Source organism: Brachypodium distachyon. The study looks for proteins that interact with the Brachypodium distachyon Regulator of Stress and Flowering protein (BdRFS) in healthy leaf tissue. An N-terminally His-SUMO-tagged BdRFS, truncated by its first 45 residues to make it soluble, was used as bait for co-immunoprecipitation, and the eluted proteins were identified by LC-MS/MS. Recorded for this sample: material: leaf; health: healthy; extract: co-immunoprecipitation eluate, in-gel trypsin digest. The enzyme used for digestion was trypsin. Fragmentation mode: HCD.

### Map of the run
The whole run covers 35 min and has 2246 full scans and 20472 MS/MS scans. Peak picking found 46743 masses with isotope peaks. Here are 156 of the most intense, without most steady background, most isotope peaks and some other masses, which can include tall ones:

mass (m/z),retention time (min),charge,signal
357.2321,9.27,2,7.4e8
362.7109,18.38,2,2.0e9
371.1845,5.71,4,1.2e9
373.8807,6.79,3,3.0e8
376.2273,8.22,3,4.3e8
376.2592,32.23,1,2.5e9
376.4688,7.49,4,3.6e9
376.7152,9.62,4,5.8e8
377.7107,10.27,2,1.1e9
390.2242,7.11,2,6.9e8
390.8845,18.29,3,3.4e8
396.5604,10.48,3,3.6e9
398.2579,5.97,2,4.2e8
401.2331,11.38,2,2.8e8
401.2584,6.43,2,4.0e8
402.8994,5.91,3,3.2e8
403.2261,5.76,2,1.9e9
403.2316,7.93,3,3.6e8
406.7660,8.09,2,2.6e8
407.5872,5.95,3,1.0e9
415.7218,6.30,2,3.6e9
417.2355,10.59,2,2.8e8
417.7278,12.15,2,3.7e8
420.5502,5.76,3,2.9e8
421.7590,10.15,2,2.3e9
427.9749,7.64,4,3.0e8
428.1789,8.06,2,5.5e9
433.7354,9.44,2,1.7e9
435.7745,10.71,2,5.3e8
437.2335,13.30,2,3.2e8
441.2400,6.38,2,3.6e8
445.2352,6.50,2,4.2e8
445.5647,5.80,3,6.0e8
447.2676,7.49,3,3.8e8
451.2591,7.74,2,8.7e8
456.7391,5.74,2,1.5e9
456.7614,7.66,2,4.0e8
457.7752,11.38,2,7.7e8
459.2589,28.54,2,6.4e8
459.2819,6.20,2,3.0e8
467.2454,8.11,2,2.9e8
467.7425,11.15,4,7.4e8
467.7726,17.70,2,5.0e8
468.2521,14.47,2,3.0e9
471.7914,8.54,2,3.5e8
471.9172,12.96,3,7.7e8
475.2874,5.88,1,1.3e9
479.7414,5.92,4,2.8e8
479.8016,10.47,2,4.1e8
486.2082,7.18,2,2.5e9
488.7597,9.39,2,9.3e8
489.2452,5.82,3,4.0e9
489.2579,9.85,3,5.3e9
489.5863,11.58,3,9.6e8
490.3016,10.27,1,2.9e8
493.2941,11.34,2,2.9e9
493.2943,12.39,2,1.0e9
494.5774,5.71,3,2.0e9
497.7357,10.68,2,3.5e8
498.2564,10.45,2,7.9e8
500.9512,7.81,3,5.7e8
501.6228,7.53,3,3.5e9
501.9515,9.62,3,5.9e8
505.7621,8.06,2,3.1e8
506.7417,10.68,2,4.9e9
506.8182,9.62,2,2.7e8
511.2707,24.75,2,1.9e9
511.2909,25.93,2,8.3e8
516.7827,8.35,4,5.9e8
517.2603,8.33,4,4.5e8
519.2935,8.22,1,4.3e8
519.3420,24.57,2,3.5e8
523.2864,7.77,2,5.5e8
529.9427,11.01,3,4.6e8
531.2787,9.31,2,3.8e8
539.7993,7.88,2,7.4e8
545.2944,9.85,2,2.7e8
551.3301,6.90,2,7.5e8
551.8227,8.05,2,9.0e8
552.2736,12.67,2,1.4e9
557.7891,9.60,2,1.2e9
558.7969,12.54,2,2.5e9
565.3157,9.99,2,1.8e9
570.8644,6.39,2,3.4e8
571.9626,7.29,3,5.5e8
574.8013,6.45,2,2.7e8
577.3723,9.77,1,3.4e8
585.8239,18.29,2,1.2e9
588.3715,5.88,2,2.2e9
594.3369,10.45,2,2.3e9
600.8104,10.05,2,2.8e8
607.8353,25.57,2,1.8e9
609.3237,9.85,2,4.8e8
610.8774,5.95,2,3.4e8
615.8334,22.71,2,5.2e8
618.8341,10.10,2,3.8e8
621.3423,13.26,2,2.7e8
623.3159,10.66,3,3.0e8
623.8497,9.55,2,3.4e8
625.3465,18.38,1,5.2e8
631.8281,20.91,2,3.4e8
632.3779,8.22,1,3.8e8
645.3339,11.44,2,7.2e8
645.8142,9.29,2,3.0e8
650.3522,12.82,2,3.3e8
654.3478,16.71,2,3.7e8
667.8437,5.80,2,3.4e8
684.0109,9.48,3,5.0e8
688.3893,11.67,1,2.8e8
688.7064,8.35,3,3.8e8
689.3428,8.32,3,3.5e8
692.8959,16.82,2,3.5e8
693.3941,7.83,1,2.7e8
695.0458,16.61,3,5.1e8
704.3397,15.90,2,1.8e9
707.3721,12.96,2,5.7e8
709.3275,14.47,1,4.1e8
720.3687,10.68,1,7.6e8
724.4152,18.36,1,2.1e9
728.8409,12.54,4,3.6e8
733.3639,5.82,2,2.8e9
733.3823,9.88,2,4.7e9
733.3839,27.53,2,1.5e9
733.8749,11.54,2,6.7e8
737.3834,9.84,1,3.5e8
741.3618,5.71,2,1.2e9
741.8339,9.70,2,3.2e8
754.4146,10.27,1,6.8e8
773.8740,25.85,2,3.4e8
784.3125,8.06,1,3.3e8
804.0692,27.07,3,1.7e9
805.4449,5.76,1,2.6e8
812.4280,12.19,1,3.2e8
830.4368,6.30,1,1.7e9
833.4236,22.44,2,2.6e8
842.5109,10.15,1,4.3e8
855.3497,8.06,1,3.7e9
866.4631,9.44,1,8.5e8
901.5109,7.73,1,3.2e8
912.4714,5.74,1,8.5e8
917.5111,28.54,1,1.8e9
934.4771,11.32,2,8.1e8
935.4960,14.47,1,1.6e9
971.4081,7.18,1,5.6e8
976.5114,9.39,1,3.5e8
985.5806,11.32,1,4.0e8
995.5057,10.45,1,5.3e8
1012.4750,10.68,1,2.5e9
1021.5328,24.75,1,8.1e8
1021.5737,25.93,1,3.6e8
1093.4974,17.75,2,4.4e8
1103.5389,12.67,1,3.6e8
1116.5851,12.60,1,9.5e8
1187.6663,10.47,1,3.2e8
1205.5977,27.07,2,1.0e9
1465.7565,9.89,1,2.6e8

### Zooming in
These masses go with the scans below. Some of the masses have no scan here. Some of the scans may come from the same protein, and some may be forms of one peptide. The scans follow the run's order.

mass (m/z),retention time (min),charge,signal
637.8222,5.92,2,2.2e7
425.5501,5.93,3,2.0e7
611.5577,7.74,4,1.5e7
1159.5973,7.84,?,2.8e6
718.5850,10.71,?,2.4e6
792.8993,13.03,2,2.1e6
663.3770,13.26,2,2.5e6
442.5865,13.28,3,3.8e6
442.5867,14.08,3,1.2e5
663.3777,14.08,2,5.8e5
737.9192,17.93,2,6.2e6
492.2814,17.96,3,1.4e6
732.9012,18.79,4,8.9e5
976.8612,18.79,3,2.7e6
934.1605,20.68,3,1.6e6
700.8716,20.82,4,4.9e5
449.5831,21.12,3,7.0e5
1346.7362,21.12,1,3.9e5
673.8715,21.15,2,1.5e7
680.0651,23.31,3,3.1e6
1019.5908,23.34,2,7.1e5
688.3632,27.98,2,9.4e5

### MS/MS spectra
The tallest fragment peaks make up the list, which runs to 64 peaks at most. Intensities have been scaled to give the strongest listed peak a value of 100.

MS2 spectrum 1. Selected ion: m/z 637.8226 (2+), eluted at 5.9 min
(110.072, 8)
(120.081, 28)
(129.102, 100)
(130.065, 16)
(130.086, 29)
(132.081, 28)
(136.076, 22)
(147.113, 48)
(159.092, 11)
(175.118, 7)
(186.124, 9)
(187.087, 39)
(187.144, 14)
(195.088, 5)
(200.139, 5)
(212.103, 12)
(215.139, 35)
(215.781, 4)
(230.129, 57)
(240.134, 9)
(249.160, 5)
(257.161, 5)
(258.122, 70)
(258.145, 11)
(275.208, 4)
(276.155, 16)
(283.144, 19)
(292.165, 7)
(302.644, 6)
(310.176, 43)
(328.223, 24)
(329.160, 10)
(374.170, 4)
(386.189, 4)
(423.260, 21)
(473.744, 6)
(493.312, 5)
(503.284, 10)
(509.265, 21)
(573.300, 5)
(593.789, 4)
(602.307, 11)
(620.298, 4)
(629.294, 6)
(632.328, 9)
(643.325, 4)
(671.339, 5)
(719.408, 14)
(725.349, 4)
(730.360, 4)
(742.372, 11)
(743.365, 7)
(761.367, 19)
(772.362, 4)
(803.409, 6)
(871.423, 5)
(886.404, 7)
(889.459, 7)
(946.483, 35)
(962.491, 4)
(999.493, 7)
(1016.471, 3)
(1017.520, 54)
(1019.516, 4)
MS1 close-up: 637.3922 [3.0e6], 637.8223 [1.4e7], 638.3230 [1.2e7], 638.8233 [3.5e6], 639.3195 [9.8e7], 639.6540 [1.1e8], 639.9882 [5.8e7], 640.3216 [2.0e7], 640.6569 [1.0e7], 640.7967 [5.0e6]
Assignment: AWAGKEENIEK
Reliability: almost certain
Annotation: y1-H2O at 129.102; y1-NH3 at 130.086; y1 at 147.113; Imm-W at 159.092; int(GK) at 186.124; a2 at 230.129; int(AGK) at 257.161; b2 at 258.122; y2-H2O at 258.145; y2 at 276.155; b3 at 329.160; y8++ at 473.744; y4 at 503.284; y9++ at 509.265; y10-NH3++ at 593.789; y10++ at 602.307; y5 at 632.328; b6 at 643.325; y6-H2O at 743.365; y6 at 761.367; b7 at 772.362; b8 at 886.404; y7 at 889.459; y8 at 946.483; b9 at 999.493; y9 at 1017.520

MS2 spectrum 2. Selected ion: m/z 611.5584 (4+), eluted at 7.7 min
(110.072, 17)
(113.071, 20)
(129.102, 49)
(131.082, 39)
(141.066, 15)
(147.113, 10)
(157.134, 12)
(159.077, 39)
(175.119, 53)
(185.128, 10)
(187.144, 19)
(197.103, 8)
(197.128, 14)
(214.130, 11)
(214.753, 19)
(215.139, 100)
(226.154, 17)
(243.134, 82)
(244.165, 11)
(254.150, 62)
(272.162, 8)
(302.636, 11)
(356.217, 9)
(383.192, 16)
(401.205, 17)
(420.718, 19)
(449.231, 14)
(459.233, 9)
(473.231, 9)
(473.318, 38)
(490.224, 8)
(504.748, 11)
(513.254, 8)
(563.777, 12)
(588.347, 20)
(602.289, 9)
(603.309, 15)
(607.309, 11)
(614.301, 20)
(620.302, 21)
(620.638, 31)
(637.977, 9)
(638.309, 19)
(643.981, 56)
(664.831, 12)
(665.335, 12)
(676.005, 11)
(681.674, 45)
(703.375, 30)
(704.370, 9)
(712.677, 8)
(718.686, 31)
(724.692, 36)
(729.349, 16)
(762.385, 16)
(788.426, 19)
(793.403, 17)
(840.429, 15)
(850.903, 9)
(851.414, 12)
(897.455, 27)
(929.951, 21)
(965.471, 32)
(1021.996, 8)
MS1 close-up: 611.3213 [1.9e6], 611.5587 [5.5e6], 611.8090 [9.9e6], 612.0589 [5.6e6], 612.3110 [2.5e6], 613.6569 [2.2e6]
Assignment: GTIEIAGTDKETTTQGHDDLGKR
Reliability: almost certain
Annotation: Imm-H at 110.072; a2 at 131.082; b2-H2O at 141.066; int(IA-CO) at 157.134; b2 at 159.077; y1 at 175.119; int(IA) at 185.128; int(TI-CO) at 187.144; int(TI-H2O) at 197.128; int(TI) at 215.139; int(IE) at 243.134; a3 at 244.165; b3-H2O at 254.150; b3 at 272.162; int(IEI) at 356.217; b4-H2O at 383.192; b4 at 401.205; y7++ at 420.718; y8++ at 449.231; y4 at 473.318; y9-NH3++ at 504.748; y9++ at 513.254; y10++ at 563.777; y5 at 588.347; p-NH3++++ at 607.309; y11++ at 614.301; y17+++ at 620.302; y17+++ isotope at 620.638; y18+++ at 643.981; y12++ at 664.831; y12++ isotope at 665.335; y19+++ at 681.674; y6 at 703.375; y20+++ at 724.692; y13++ at 729.349; y21+++ at 762.385; y14++ at 793.403; y7 at 840.429; y15++ at 850.903; y8 at 897.455; y17++ at 929.951; y18++ at 965.471; y19++ at 1021.996

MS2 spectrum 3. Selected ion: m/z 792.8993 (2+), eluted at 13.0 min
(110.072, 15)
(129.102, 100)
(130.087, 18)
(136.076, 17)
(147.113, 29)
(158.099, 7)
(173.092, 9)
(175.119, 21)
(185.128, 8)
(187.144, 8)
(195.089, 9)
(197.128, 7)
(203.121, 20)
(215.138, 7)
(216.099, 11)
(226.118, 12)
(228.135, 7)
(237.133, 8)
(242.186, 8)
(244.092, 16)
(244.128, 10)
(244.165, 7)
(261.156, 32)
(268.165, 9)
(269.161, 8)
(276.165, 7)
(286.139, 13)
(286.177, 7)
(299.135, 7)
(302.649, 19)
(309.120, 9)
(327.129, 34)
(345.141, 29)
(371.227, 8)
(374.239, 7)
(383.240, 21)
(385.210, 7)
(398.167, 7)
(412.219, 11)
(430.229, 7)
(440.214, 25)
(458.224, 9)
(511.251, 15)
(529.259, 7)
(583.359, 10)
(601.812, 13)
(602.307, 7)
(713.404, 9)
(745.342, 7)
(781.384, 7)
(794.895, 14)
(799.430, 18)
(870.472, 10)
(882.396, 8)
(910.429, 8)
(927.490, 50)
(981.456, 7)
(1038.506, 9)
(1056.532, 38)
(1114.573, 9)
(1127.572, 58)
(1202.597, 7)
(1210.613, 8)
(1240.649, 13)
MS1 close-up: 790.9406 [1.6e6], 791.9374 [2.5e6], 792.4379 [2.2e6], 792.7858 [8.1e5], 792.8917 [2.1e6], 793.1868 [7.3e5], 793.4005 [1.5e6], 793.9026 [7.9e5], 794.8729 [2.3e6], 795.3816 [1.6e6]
Assignment: GDATLAEGASESLHVK
Reliability: almost certain
Annotation: Imm-H at 110.072; y1-H2O at 129.102; y1-NH3 at 130.087; y1 at 147.113; int(AT) at 173.092; int(LA) at 185.128; int(TL-CO) at 187.144; int(TL-H2O) at 197.128; int(TL) at 215.138; a3 at 216.099; int(HV) at 237.133; b3 at 244.092; int(ATL-H2O) at 268.165; int(ATL) at 286.177; b4-H2O at 327.129; b4 at 345.141; y3 at 383.240; a5 at 430.229; b5-H2O at 440.214; b5 at 458.224; b6-H2O at 511.251; b6 at 529.259; y5 at 583.359; y7 at 799.430; y8 at 870.472; y9 at 927.490; y10 at 1056.532; y11 at 1127.572; y12 at 1240.649

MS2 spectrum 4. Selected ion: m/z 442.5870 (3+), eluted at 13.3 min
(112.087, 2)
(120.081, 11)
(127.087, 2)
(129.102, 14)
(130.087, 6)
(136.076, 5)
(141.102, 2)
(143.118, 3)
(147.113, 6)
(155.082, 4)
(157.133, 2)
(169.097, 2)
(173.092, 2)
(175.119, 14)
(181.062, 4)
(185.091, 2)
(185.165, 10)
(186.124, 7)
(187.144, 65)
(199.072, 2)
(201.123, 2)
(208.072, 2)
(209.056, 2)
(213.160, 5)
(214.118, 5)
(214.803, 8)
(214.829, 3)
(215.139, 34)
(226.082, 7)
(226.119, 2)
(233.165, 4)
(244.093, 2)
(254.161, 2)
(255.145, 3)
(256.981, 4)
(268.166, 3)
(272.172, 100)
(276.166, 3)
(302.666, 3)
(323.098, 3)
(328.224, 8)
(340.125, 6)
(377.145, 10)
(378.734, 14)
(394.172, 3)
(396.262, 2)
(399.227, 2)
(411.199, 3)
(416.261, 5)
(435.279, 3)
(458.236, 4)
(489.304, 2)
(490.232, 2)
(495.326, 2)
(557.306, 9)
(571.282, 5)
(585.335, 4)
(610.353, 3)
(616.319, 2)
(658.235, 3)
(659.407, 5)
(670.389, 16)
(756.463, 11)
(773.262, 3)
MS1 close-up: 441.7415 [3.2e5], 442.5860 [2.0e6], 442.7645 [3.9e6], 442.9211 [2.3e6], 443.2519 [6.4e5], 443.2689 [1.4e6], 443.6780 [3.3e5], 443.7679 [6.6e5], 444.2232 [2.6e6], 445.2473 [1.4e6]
Assignment: ENNVLPGIKVDK
Reliability: highly likely
Annotation: y1-H2O at 129.102; y1-NH3 at 130.087; y1 at 147.113; b2-H2O at 226.082; b2 at 244.093; b3-H2O at 340.125; y7++ at 378.734; y8++ at 435.279; y4 at 489.304; y6 at 659.407; y7 at 756.463

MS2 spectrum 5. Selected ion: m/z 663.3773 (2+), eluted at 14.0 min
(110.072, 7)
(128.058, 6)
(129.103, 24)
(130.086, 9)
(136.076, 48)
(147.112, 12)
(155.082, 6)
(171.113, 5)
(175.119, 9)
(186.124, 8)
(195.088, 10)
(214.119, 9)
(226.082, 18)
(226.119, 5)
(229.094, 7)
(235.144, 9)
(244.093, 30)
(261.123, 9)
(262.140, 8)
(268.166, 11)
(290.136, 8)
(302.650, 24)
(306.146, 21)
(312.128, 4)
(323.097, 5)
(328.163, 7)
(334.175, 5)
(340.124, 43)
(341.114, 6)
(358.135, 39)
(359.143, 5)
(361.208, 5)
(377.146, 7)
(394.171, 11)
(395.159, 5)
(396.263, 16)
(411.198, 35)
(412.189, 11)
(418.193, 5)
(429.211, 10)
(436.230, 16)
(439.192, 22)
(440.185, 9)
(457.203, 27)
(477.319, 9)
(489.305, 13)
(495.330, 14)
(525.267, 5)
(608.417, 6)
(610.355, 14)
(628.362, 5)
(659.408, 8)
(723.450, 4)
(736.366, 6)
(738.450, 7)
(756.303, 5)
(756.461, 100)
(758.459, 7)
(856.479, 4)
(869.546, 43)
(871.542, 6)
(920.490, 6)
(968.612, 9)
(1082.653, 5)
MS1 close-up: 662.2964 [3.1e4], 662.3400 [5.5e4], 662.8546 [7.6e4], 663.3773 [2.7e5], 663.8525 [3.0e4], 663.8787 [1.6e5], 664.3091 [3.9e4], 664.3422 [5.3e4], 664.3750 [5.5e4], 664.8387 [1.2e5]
The same neutral mass as scan 4, in a different charge state. The peaks in common include that scan's b2, y1, y4, y6 and y7.
Assignment: ENNVLPGIKVDK
Reliability: almost certain
Annotation: y1-H2O at 129.103; y1-NH3 at 130.086; y1 at 147.112; int(PG) at 155.082; int(GI) at 171.113; int(NV-CO) at 186.124; int(NV) at 214.119; b2-H2O at 226.082; int(NN) at 229.094; b2 at 244.093; y2 at 262.140; int(LPG) at 268.166; int(NNV) at 328.163; b3-H2O at 340.124; b3-NH3 at 341.114; b3 at 358.135; y3 at 361.208; int(PGIK) at 396.263; a4 at 429.211; b4-H2O at 439.192; b4 at 457.203; y4 at 489.305; int(PGIKV) at 495.330; int(PGIKVD) at 610.355; y6 at 659.408; y7-H2O at 738.450; y7 at 756.461; y8 at 869.546; y9 at 968.612; y10 at 1082.653

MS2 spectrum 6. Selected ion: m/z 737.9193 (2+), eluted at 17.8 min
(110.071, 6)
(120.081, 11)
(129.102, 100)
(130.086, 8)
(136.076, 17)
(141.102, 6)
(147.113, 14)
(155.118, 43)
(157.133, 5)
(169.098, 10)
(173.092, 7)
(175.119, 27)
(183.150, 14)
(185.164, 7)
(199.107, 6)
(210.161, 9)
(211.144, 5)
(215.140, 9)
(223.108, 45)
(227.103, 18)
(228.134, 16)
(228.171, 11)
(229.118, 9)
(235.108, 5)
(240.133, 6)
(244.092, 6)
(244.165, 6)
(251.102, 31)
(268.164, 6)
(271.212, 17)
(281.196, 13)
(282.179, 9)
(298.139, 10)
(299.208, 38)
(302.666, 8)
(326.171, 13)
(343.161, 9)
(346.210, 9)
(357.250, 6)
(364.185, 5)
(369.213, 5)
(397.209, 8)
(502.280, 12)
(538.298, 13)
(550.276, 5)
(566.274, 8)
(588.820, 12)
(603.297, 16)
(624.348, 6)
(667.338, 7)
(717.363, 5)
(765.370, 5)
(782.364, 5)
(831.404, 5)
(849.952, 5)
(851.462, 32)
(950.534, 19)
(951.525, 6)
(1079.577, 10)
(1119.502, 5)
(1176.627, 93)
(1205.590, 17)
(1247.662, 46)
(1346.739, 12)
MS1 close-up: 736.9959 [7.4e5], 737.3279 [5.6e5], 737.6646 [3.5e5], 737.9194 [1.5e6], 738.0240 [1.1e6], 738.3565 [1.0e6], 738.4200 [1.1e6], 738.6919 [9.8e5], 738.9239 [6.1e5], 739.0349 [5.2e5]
Assignment: KVAPEVIAEYTVR
Reliability: almost certain
Annotation: Imm-Y at 136.076; int(AP-CO) at 141.102; int(AP) at 169.098; y1 at 175.119; int(PE-CO) at 199.107; b2-H2O at 210.161; b2-NH3 at 211.144; int(PE) at 227.103; b2 at 228.171; int(EV) at 229.118; int(VAP) at 268.164; a3 at 271.212; b3-H2O at 281.196; b3-NH3 at 282.179; int(APE) at 298.139; b3 at 299.208; int(PEV) at 326.171; int(YTV) at 364.185; int(VAPE) at 397.209; y4 at 538.298; y10++ at 588.820; y5 at 667.338; y7 at 851.462; y8 at 950.534; y9 at 1079.577; y10 at 1176.627; y11 at 1247.662; y12 at 1346.739

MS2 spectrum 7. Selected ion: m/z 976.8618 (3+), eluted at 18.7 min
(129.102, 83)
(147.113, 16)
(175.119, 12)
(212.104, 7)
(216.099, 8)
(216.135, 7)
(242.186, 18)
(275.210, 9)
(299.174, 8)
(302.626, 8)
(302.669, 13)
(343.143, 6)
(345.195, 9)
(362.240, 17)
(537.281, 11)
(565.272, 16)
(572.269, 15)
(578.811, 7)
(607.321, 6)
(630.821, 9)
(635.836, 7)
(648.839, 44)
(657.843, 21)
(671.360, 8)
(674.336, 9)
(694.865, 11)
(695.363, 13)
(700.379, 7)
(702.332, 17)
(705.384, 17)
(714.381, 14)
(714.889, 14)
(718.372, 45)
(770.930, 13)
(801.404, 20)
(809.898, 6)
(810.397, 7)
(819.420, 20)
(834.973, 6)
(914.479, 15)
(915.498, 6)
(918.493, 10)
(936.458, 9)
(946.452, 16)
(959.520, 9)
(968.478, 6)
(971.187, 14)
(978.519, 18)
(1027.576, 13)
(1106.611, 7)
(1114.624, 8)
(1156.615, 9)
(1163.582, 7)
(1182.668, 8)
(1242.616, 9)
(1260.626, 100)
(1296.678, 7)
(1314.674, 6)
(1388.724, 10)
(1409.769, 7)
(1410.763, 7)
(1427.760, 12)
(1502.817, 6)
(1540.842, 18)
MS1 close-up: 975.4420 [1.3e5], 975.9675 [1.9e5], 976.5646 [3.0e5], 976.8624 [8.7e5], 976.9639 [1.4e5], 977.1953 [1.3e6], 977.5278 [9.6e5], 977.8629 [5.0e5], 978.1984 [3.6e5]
Assignment: ALNEHHVLLEGTLLKPNMVTPGSDSKK
Reliability: almost certain
Annotation: y1-H2O at 129.102; y1 at 147.113; int(PN) at 212.104; int(SK) at 216.135; int(LK) at 242.186; y2 at 275.210; b3 at 299.174; int(PNM) at 343.143; y3 at 362.240; a5 at 537.281; b5 at 565.272; int(PGSDSK) at 572.269; b10++ at 578.811; b11++ at 607.321; y12++ at 630.821; b12-H2O++ at 648.839; b12++ at 657.843; a6 at 674.336; y13++ at 694.865; y13++ isotope at 695.363; b6 at 702.332; b13-H2O++ at 705.384; b13++ at 714.381; b13++ isotope at 714.889; y7 at 718.372; b14++ at 770.930; b7 at 801.404; y8 at 819.420; b15++ at 834.973; b8 at 914.479; y9 at 918.493; p-NH3+++ at 971.187; b9 at 1027.576; b10 at 1156.615; y11 at 1163.582; y22++ at 1182.668; y12-H2O at 1242.616; y12 at 1260.626; b12-H2O at 1296.678; b12 at 1314.674; y13 at 1388.724; b13-H2O at 1409.769; b13-NH3 at 1410.763; b13 at 1427.760; b14 at 1540.842

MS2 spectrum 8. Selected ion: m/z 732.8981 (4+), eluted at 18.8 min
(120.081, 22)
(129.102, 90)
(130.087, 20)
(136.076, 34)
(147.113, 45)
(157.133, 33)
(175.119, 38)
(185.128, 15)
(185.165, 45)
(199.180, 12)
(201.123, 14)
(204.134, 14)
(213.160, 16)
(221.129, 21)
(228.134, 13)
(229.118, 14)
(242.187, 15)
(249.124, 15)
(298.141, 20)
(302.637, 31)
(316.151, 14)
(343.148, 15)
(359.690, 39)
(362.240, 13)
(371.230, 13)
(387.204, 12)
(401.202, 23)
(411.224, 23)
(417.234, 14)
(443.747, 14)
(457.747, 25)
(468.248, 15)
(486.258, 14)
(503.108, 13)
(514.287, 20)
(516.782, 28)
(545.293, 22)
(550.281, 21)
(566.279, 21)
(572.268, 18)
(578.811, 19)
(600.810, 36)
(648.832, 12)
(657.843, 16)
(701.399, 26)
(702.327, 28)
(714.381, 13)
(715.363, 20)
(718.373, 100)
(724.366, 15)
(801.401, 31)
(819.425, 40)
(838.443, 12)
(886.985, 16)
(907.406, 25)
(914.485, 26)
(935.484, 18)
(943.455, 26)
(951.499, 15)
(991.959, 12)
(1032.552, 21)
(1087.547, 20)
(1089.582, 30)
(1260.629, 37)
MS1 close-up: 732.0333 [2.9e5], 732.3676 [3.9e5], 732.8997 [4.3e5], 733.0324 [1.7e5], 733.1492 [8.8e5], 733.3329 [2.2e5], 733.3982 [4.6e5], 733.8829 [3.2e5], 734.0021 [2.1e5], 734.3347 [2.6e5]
The same neutral mass as scan 7, in a different charge state and at about the same time. Recurring here: that scan's b10++, b12++, b13++, y1, y3, y7, y8 and y12.
Assignment: ALNEHHVLLEGTLLKPNMVTPGSDSKK
Reliability: almost certain
Annotation: y1-H2O at 129.102; y1-NH3 at 130.087; y1 at 147.113; a2 at 157.133; b2 at 185.128; y7++ at 359.690; y3 at 362.240; b7++ at 401.202; b8++ at 457.747; b9++ at 514.287; int(PGSDSK) at 572.268; b10++ at 578.811; b12-H2O++ at 648.832; b12++ at 657.843; b6 at 702.327; b13++ at 714.381; y7 at 718.373; b7 at 801.401; y8 at 819.425; y17++ at 886.985; b8 at 914.485; y18++ at 951.499; y12 at 1260.629

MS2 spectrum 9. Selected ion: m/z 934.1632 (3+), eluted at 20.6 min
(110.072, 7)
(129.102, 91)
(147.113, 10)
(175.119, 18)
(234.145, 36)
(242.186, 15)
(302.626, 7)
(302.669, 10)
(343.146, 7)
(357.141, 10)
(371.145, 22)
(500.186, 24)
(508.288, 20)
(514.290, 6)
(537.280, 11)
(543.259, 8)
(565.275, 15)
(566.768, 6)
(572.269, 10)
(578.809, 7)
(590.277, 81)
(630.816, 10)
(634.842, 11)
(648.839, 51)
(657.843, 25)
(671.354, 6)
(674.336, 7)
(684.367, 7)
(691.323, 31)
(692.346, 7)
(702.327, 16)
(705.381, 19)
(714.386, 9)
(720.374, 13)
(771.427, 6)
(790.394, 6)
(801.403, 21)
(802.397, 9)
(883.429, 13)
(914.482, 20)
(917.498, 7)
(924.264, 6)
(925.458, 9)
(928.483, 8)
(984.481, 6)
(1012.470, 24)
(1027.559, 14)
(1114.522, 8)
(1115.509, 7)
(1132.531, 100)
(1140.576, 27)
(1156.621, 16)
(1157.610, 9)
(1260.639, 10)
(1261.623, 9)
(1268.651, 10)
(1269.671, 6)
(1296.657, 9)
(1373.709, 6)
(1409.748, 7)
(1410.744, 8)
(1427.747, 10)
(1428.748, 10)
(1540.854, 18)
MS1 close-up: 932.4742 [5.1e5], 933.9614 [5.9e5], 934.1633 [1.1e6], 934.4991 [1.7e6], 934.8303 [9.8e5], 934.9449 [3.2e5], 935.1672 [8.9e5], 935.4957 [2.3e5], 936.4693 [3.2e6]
Against scan 8, this peptide measures about 128.10 Da lighter. Shared peaks include that scan's b6, b7, b8, b9++, b10++, b12++, b13++ and y1. Moved by the same mass: scan 8's y3 to 234.145 (y2 here), y7 to 590.277 (y6 here), y8 to 691.323 (y7 here), y12 to 1132.531 (y11 here).
Assignment: ALNEHHVLLEGTLLKPNMVTPGSDSK
Reliability: almost certain
Annotation: Imm-H at 110.072; y1-H2O at 129.102; y1 at 147.113; y2 at 234.145; int(LK) at 242.186; int(PNM) at 343.146; int(PGSD) at 357.141; b9++ at 514.290; a5 at 537.280; int(PNMVT) at 543.259; b5 at 565.275; y11++ at 566.768; y6-H2O at 572.269; b10++ at 578.809; y6 at 590.277; y12++ at 630.816; b12-H2O++ at 648.839; b12++ at 657.843; a6 at 674.336; y7 at 691.323; b6 at 702.327; b13-H2O++ at 705.381; b13++ at 714.386; y8 at 790.394; b7 at 801.403; b8 at 914.482; p-NH3+++ at 928.483; b9 at 1027.559; y11-H2O at 1114.522; y11-NH3 at 1115.509; y11 at 1132.531; b10 at 1156.621; y12 at 1260.639; b12-H2O at 1296.657; y13 at 1373.709; b13-H2O at 1409.748; b13-NH3 at 1410.744; b13 at 1427.747; b13 isotope at 1428.748; b14 at 1540.854

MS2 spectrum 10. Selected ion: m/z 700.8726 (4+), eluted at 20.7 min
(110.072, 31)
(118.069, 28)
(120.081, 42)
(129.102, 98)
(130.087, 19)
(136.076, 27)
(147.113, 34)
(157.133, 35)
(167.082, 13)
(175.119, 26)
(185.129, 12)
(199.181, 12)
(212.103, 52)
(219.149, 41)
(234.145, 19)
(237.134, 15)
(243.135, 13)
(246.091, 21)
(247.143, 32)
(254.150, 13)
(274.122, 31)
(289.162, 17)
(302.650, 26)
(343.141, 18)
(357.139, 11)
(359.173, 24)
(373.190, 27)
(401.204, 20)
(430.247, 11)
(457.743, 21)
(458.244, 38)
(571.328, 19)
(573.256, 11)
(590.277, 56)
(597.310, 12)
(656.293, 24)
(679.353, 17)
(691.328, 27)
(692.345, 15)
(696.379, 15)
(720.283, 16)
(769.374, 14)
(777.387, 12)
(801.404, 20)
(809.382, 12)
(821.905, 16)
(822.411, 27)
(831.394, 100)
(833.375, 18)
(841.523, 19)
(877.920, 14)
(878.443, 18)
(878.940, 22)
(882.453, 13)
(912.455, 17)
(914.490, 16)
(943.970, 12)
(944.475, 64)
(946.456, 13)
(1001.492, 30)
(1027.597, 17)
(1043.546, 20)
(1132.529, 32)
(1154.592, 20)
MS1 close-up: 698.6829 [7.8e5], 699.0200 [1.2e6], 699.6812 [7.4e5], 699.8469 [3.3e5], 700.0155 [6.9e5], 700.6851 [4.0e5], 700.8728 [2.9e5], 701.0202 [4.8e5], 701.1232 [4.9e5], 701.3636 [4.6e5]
The same neutral mass as scan 9, in a different charge state and at about the same time. The peaks in common include scan 9's b7, b8, y1, y2, y6, y7 and y11.
Assignment: ALNEHHVLLEGTLLKPNMVTPGSDSK
Reliability: highly likely
Annotation: Imm-H at 110.072; y1-H2O at 129.102; y1-NH3 at 130.087; y1 at 147.113; a2 at 157.133; b2 at 185.129; y2 at 234.145; int(PNM) at 343.141; int(PGSD) at 357.139; b7++ at 401.204; b8++ at 457.743; y6-NH3 at 573.256; y6 at 590.277; y7 at 691.328; p-H2O++++ at 696.379; b7 at 801.404; y17-H2O++ at 878.443; y17-NH3++ at 878.940; b8 at 914.490; y11 at 1132.529

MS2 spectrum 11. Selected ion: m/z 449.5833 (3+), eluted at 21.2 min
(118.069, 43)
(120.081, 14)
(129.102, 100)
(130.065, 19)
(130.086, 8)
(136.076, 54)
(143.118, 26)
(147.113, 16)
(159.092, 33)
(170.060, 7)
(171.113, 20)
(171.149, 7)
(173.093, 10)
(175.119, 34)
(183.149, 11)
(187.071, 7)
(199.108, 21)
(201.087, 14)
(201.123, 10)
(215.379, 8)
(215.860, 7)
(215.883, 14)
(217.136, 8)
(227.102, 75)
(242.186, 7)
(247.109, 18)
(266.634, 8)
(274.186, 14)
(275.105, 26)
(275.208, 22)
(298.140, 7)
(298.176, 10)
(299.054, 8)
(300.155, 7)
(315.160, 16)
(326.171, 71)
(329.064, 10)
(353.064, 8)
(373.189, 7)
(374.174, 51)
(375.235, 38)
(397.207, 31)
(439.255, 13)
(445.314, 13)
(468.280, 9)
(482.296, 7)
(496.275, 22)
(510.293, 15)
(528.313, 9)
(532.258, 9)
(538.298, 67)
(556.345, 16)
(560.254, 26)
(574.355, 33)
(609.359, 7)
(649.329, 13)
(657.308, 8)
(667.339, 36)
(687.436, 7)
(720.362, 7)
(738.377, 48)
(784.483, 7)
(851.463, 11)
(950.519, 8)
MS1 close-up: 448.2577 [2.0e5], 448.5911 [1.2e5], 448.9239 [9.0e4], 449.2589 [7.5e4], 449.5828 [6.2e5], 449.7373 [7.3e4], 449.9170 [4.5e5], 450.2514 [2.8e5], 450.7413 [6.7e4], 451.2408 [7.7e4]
Against scan 6, the neutral mass is about 128.10 Da lighter. Recurring here: scan 6's y1, y4, y5 and y7. Shifted by that mass: that scan's b3 to 171.113 (b2 here).
Assignment: VAPEVIAEYTVR
Reliability: almost certain
Annotation: Imm-Y at 136.076; a2 at 143.118; b2 at 171.113; y1 at 175.119; y2 at 274.186; int(APE) at 298.140; int(PEV) at 326.171; y3 at 375.235; b4 at 397.207; int(PEVI) at 439.255; a5 at 468.280; b5 at 496.275; int(PEVIA) at 510.293; y4 at 538.298; b6 at 609.359; y5-H2O at 649.329; y5 at 667.339; y6-H2O at 720.362; y6 at 738.377; y7 at 851.463

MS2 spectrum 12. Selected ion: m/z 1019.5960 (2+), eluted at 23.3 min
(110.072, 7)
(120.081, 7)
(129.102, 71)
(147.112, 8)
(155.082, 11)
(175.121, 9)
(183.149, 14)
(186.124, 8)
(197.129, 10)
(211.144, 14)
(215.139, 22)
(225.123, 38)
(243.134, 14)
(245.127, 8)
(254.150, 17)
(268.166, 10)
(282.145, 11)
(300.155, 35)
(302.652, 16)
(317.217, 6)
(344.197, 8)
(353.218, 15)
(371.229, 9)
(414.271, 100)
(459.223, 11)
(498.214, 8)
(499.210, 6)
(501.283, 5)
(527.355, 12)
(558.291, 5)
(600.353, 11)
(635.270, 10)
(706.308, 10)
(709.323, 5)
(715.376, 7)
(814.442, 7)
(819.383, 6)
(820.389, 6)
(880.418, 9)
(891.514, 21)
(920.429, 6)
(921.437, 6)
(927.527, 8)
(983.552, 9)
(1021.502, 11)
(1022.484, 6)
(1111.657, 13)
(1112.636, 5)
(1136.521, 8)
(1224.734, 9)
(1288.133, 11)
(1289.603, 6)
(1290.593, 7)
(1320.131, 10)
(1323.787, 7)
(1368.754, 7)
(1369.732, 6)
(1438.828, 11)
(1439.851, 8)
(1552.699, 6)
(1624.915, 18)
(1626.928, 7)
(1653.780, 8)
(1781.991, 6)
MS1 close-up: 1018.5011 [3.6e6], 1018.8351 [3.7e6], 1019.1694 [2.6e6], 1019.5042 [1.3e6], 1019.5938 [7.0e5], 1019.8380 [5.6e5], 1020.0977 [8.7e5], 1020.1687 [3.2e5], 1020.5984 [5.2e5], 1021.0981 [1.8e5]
Assignment: AGKPFVDVLKENNVLPGIK
Reliability: almost certain
Annotation: Imm-F at 120.081; y1-H2O at 129.102; y1 at 147.112; int(LPG) at 268.166; y3 at 317.217; int(PFV) at 344.197; int(LKE-H2O) at 353.218; int(LKE) at 371.229; y4 at 414.271; int(PFVD) at 459.223; b5 at 501.283; y5 at 527.355; int(PFVDV) at 558.291; b6 at 600.353; b7 at 715.376; b8 at 814.442; y16++ at 891.514; b9 at 927.527; y9 at 983.552; y10 at 1111.657; y11 at 1224.734; y12 at 1323.787; y13 at 1438.828; b15 at 1624.915; y16 at 1781.991

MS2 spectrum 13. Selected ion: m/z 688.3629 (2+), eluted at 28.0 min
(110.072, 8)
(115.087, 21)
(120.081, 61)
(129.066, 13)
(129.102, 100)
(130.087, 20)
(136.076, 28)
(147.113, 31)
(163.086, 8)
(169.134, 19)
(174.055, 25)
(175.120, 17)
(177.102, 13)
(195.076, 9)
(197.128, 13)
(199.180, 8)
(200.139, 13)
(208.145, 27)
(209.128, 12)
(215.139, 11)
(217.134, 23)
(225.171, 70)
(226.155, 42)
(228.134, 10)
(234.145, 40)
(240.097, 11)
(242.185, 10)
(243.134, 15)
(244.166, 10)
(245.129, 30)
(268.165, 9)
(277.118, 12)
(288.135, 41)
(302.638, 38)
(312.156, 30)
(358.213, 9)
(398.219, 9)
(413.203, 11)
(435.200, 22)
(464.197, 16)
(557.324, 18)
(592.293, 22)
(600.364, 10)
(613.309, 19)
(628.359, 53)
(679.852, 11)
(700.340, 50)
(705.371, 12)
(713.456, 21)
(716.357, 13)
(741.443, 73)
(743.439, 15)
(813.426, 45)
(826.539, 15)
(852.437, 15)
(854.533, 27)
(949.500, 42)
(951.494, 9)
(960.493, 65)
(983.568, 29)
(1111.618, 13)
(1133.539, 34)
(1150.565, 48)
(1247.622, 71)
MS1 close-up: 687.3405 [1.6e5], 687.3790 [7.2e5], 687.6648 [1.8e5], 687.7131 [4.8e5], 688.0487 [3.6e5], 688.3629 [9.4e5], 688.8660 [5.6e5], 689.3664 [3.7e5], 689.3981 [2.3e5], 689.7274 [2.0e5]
Assignment: KPW(kyn)FLSFSFGR
Reliability: highly likely
Annotation: Imm-F at 120.081; y1 at 175.120; b2-H2O at 208.145; b2-NH3 at 209.128; b2 at 226.155; b3-H2O at 398.219; int(PW(kyn)F) at 435.200; y5 at 613.309; p-NH3++ at 679.852; y6 at 700.340; y7 at 813.426; y8 at 960.493; y9-NH3 at 1133.539; y9 at 1150.565; y10 at 1247.622

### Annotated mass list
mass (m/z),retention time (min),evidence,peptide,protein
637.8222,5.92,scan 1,AWAGKEENIEK,Fructose-bisphosphate aldolase (I1HUD0)
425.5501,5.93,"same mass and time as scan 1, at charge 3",AWAGKEENIEK,Fructose-bisphosphate aldolase (I1HUD0)
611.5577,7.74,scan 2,GTIEIAGTDKETTTQGHDDLGKR,Fructose-bisphosphate aldolase (I1HUD0)
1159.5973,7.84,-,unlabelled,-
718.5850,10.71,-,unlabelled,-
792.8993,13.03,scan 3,GDATLAEGASESLHVK,Fructose-bisphosphate aldolase (I1HUD0)
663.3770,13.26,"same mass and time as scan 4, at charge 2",ENNVLPGIKVDK,Fructose-bisphosphate aldolase (I1HUD0)
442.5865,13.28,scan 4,ENNVLPGIKVDK,Fructose-bisphosphate aldolase (I1HUD0)
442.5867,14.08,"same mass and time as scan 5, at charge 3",ENNVLPGIKVDK,Fructose-bisphosphate aldolase (I1HUD0)
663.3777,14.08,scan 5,ENNVLPGIKVDK,Fructose-bisphosphate aldolase (I1HUD0)
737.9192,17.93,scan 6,KVAPEVIAEYTVR,Fructose-bisphosphate aldolase (I1HUD0)
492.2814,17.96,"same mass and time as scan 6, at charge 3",KVAPEVIAEYTVR,Fructose-bisphosphate aldolase (I1HUD0)
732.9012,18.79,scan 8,ALNEHHVLLEGTLLKPNMVTPGSDSKK,Fructose-bisphosphate aldolase (I1HUD0)
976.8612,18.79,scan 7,ALNEHHVLLEGTLLKPNMVTPGSDSKK,Fructose-bisphosphate aldolase (I1HUD0)
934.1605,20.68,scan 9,ALNEHHVLLEGTLLKPNMVTPGSDSK,Fructose-bisphosphate aldolase (I1HUD0)
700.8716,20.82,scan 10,ALNEHHVLLEGTLLKPNMVTPGSDSK,Fructose-bisphosphate aldolase (I1HUD0)
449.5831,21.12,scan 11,VAPEVIAEYTVR,Fructose-bisphosphate aldolase (I1HUD0)
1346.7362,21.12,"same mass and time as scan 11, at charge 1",VAPEVIAEYTVR,Fructose-bisphosphate aldolase (I1HUD0)
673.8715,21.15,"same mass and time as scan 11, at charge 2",VAPEVIAEYTVR,Fructose-bisphosphate aldolase (I1HUD0)
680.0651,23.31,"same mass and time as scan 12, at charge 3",AGKPFVDVLKENNVLPGIK,Fructose-bisphosphate aldolase (I1HUD0)
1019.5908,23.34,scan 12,AGKPFVDVLKENNVLPGIK,Fructose-bisphosphate aldolase (I1HUD0)
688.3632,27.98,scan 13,KPW(kyn)FLSFSFGR,Fructose-bisphosphate aldolase (I1HUD0)

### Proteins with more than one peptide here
- Scans 1, 2, 3, 4, 5, 6, 7, 8, 9, 10, 11, 12 and 13: 10 peptides of Fructose-bisphosphate aldolase (LOC100825584, I1HUD0). These scans cover residues 85-129, 211-249, 288-298, 307-317 and 339-354 of its 358 residues.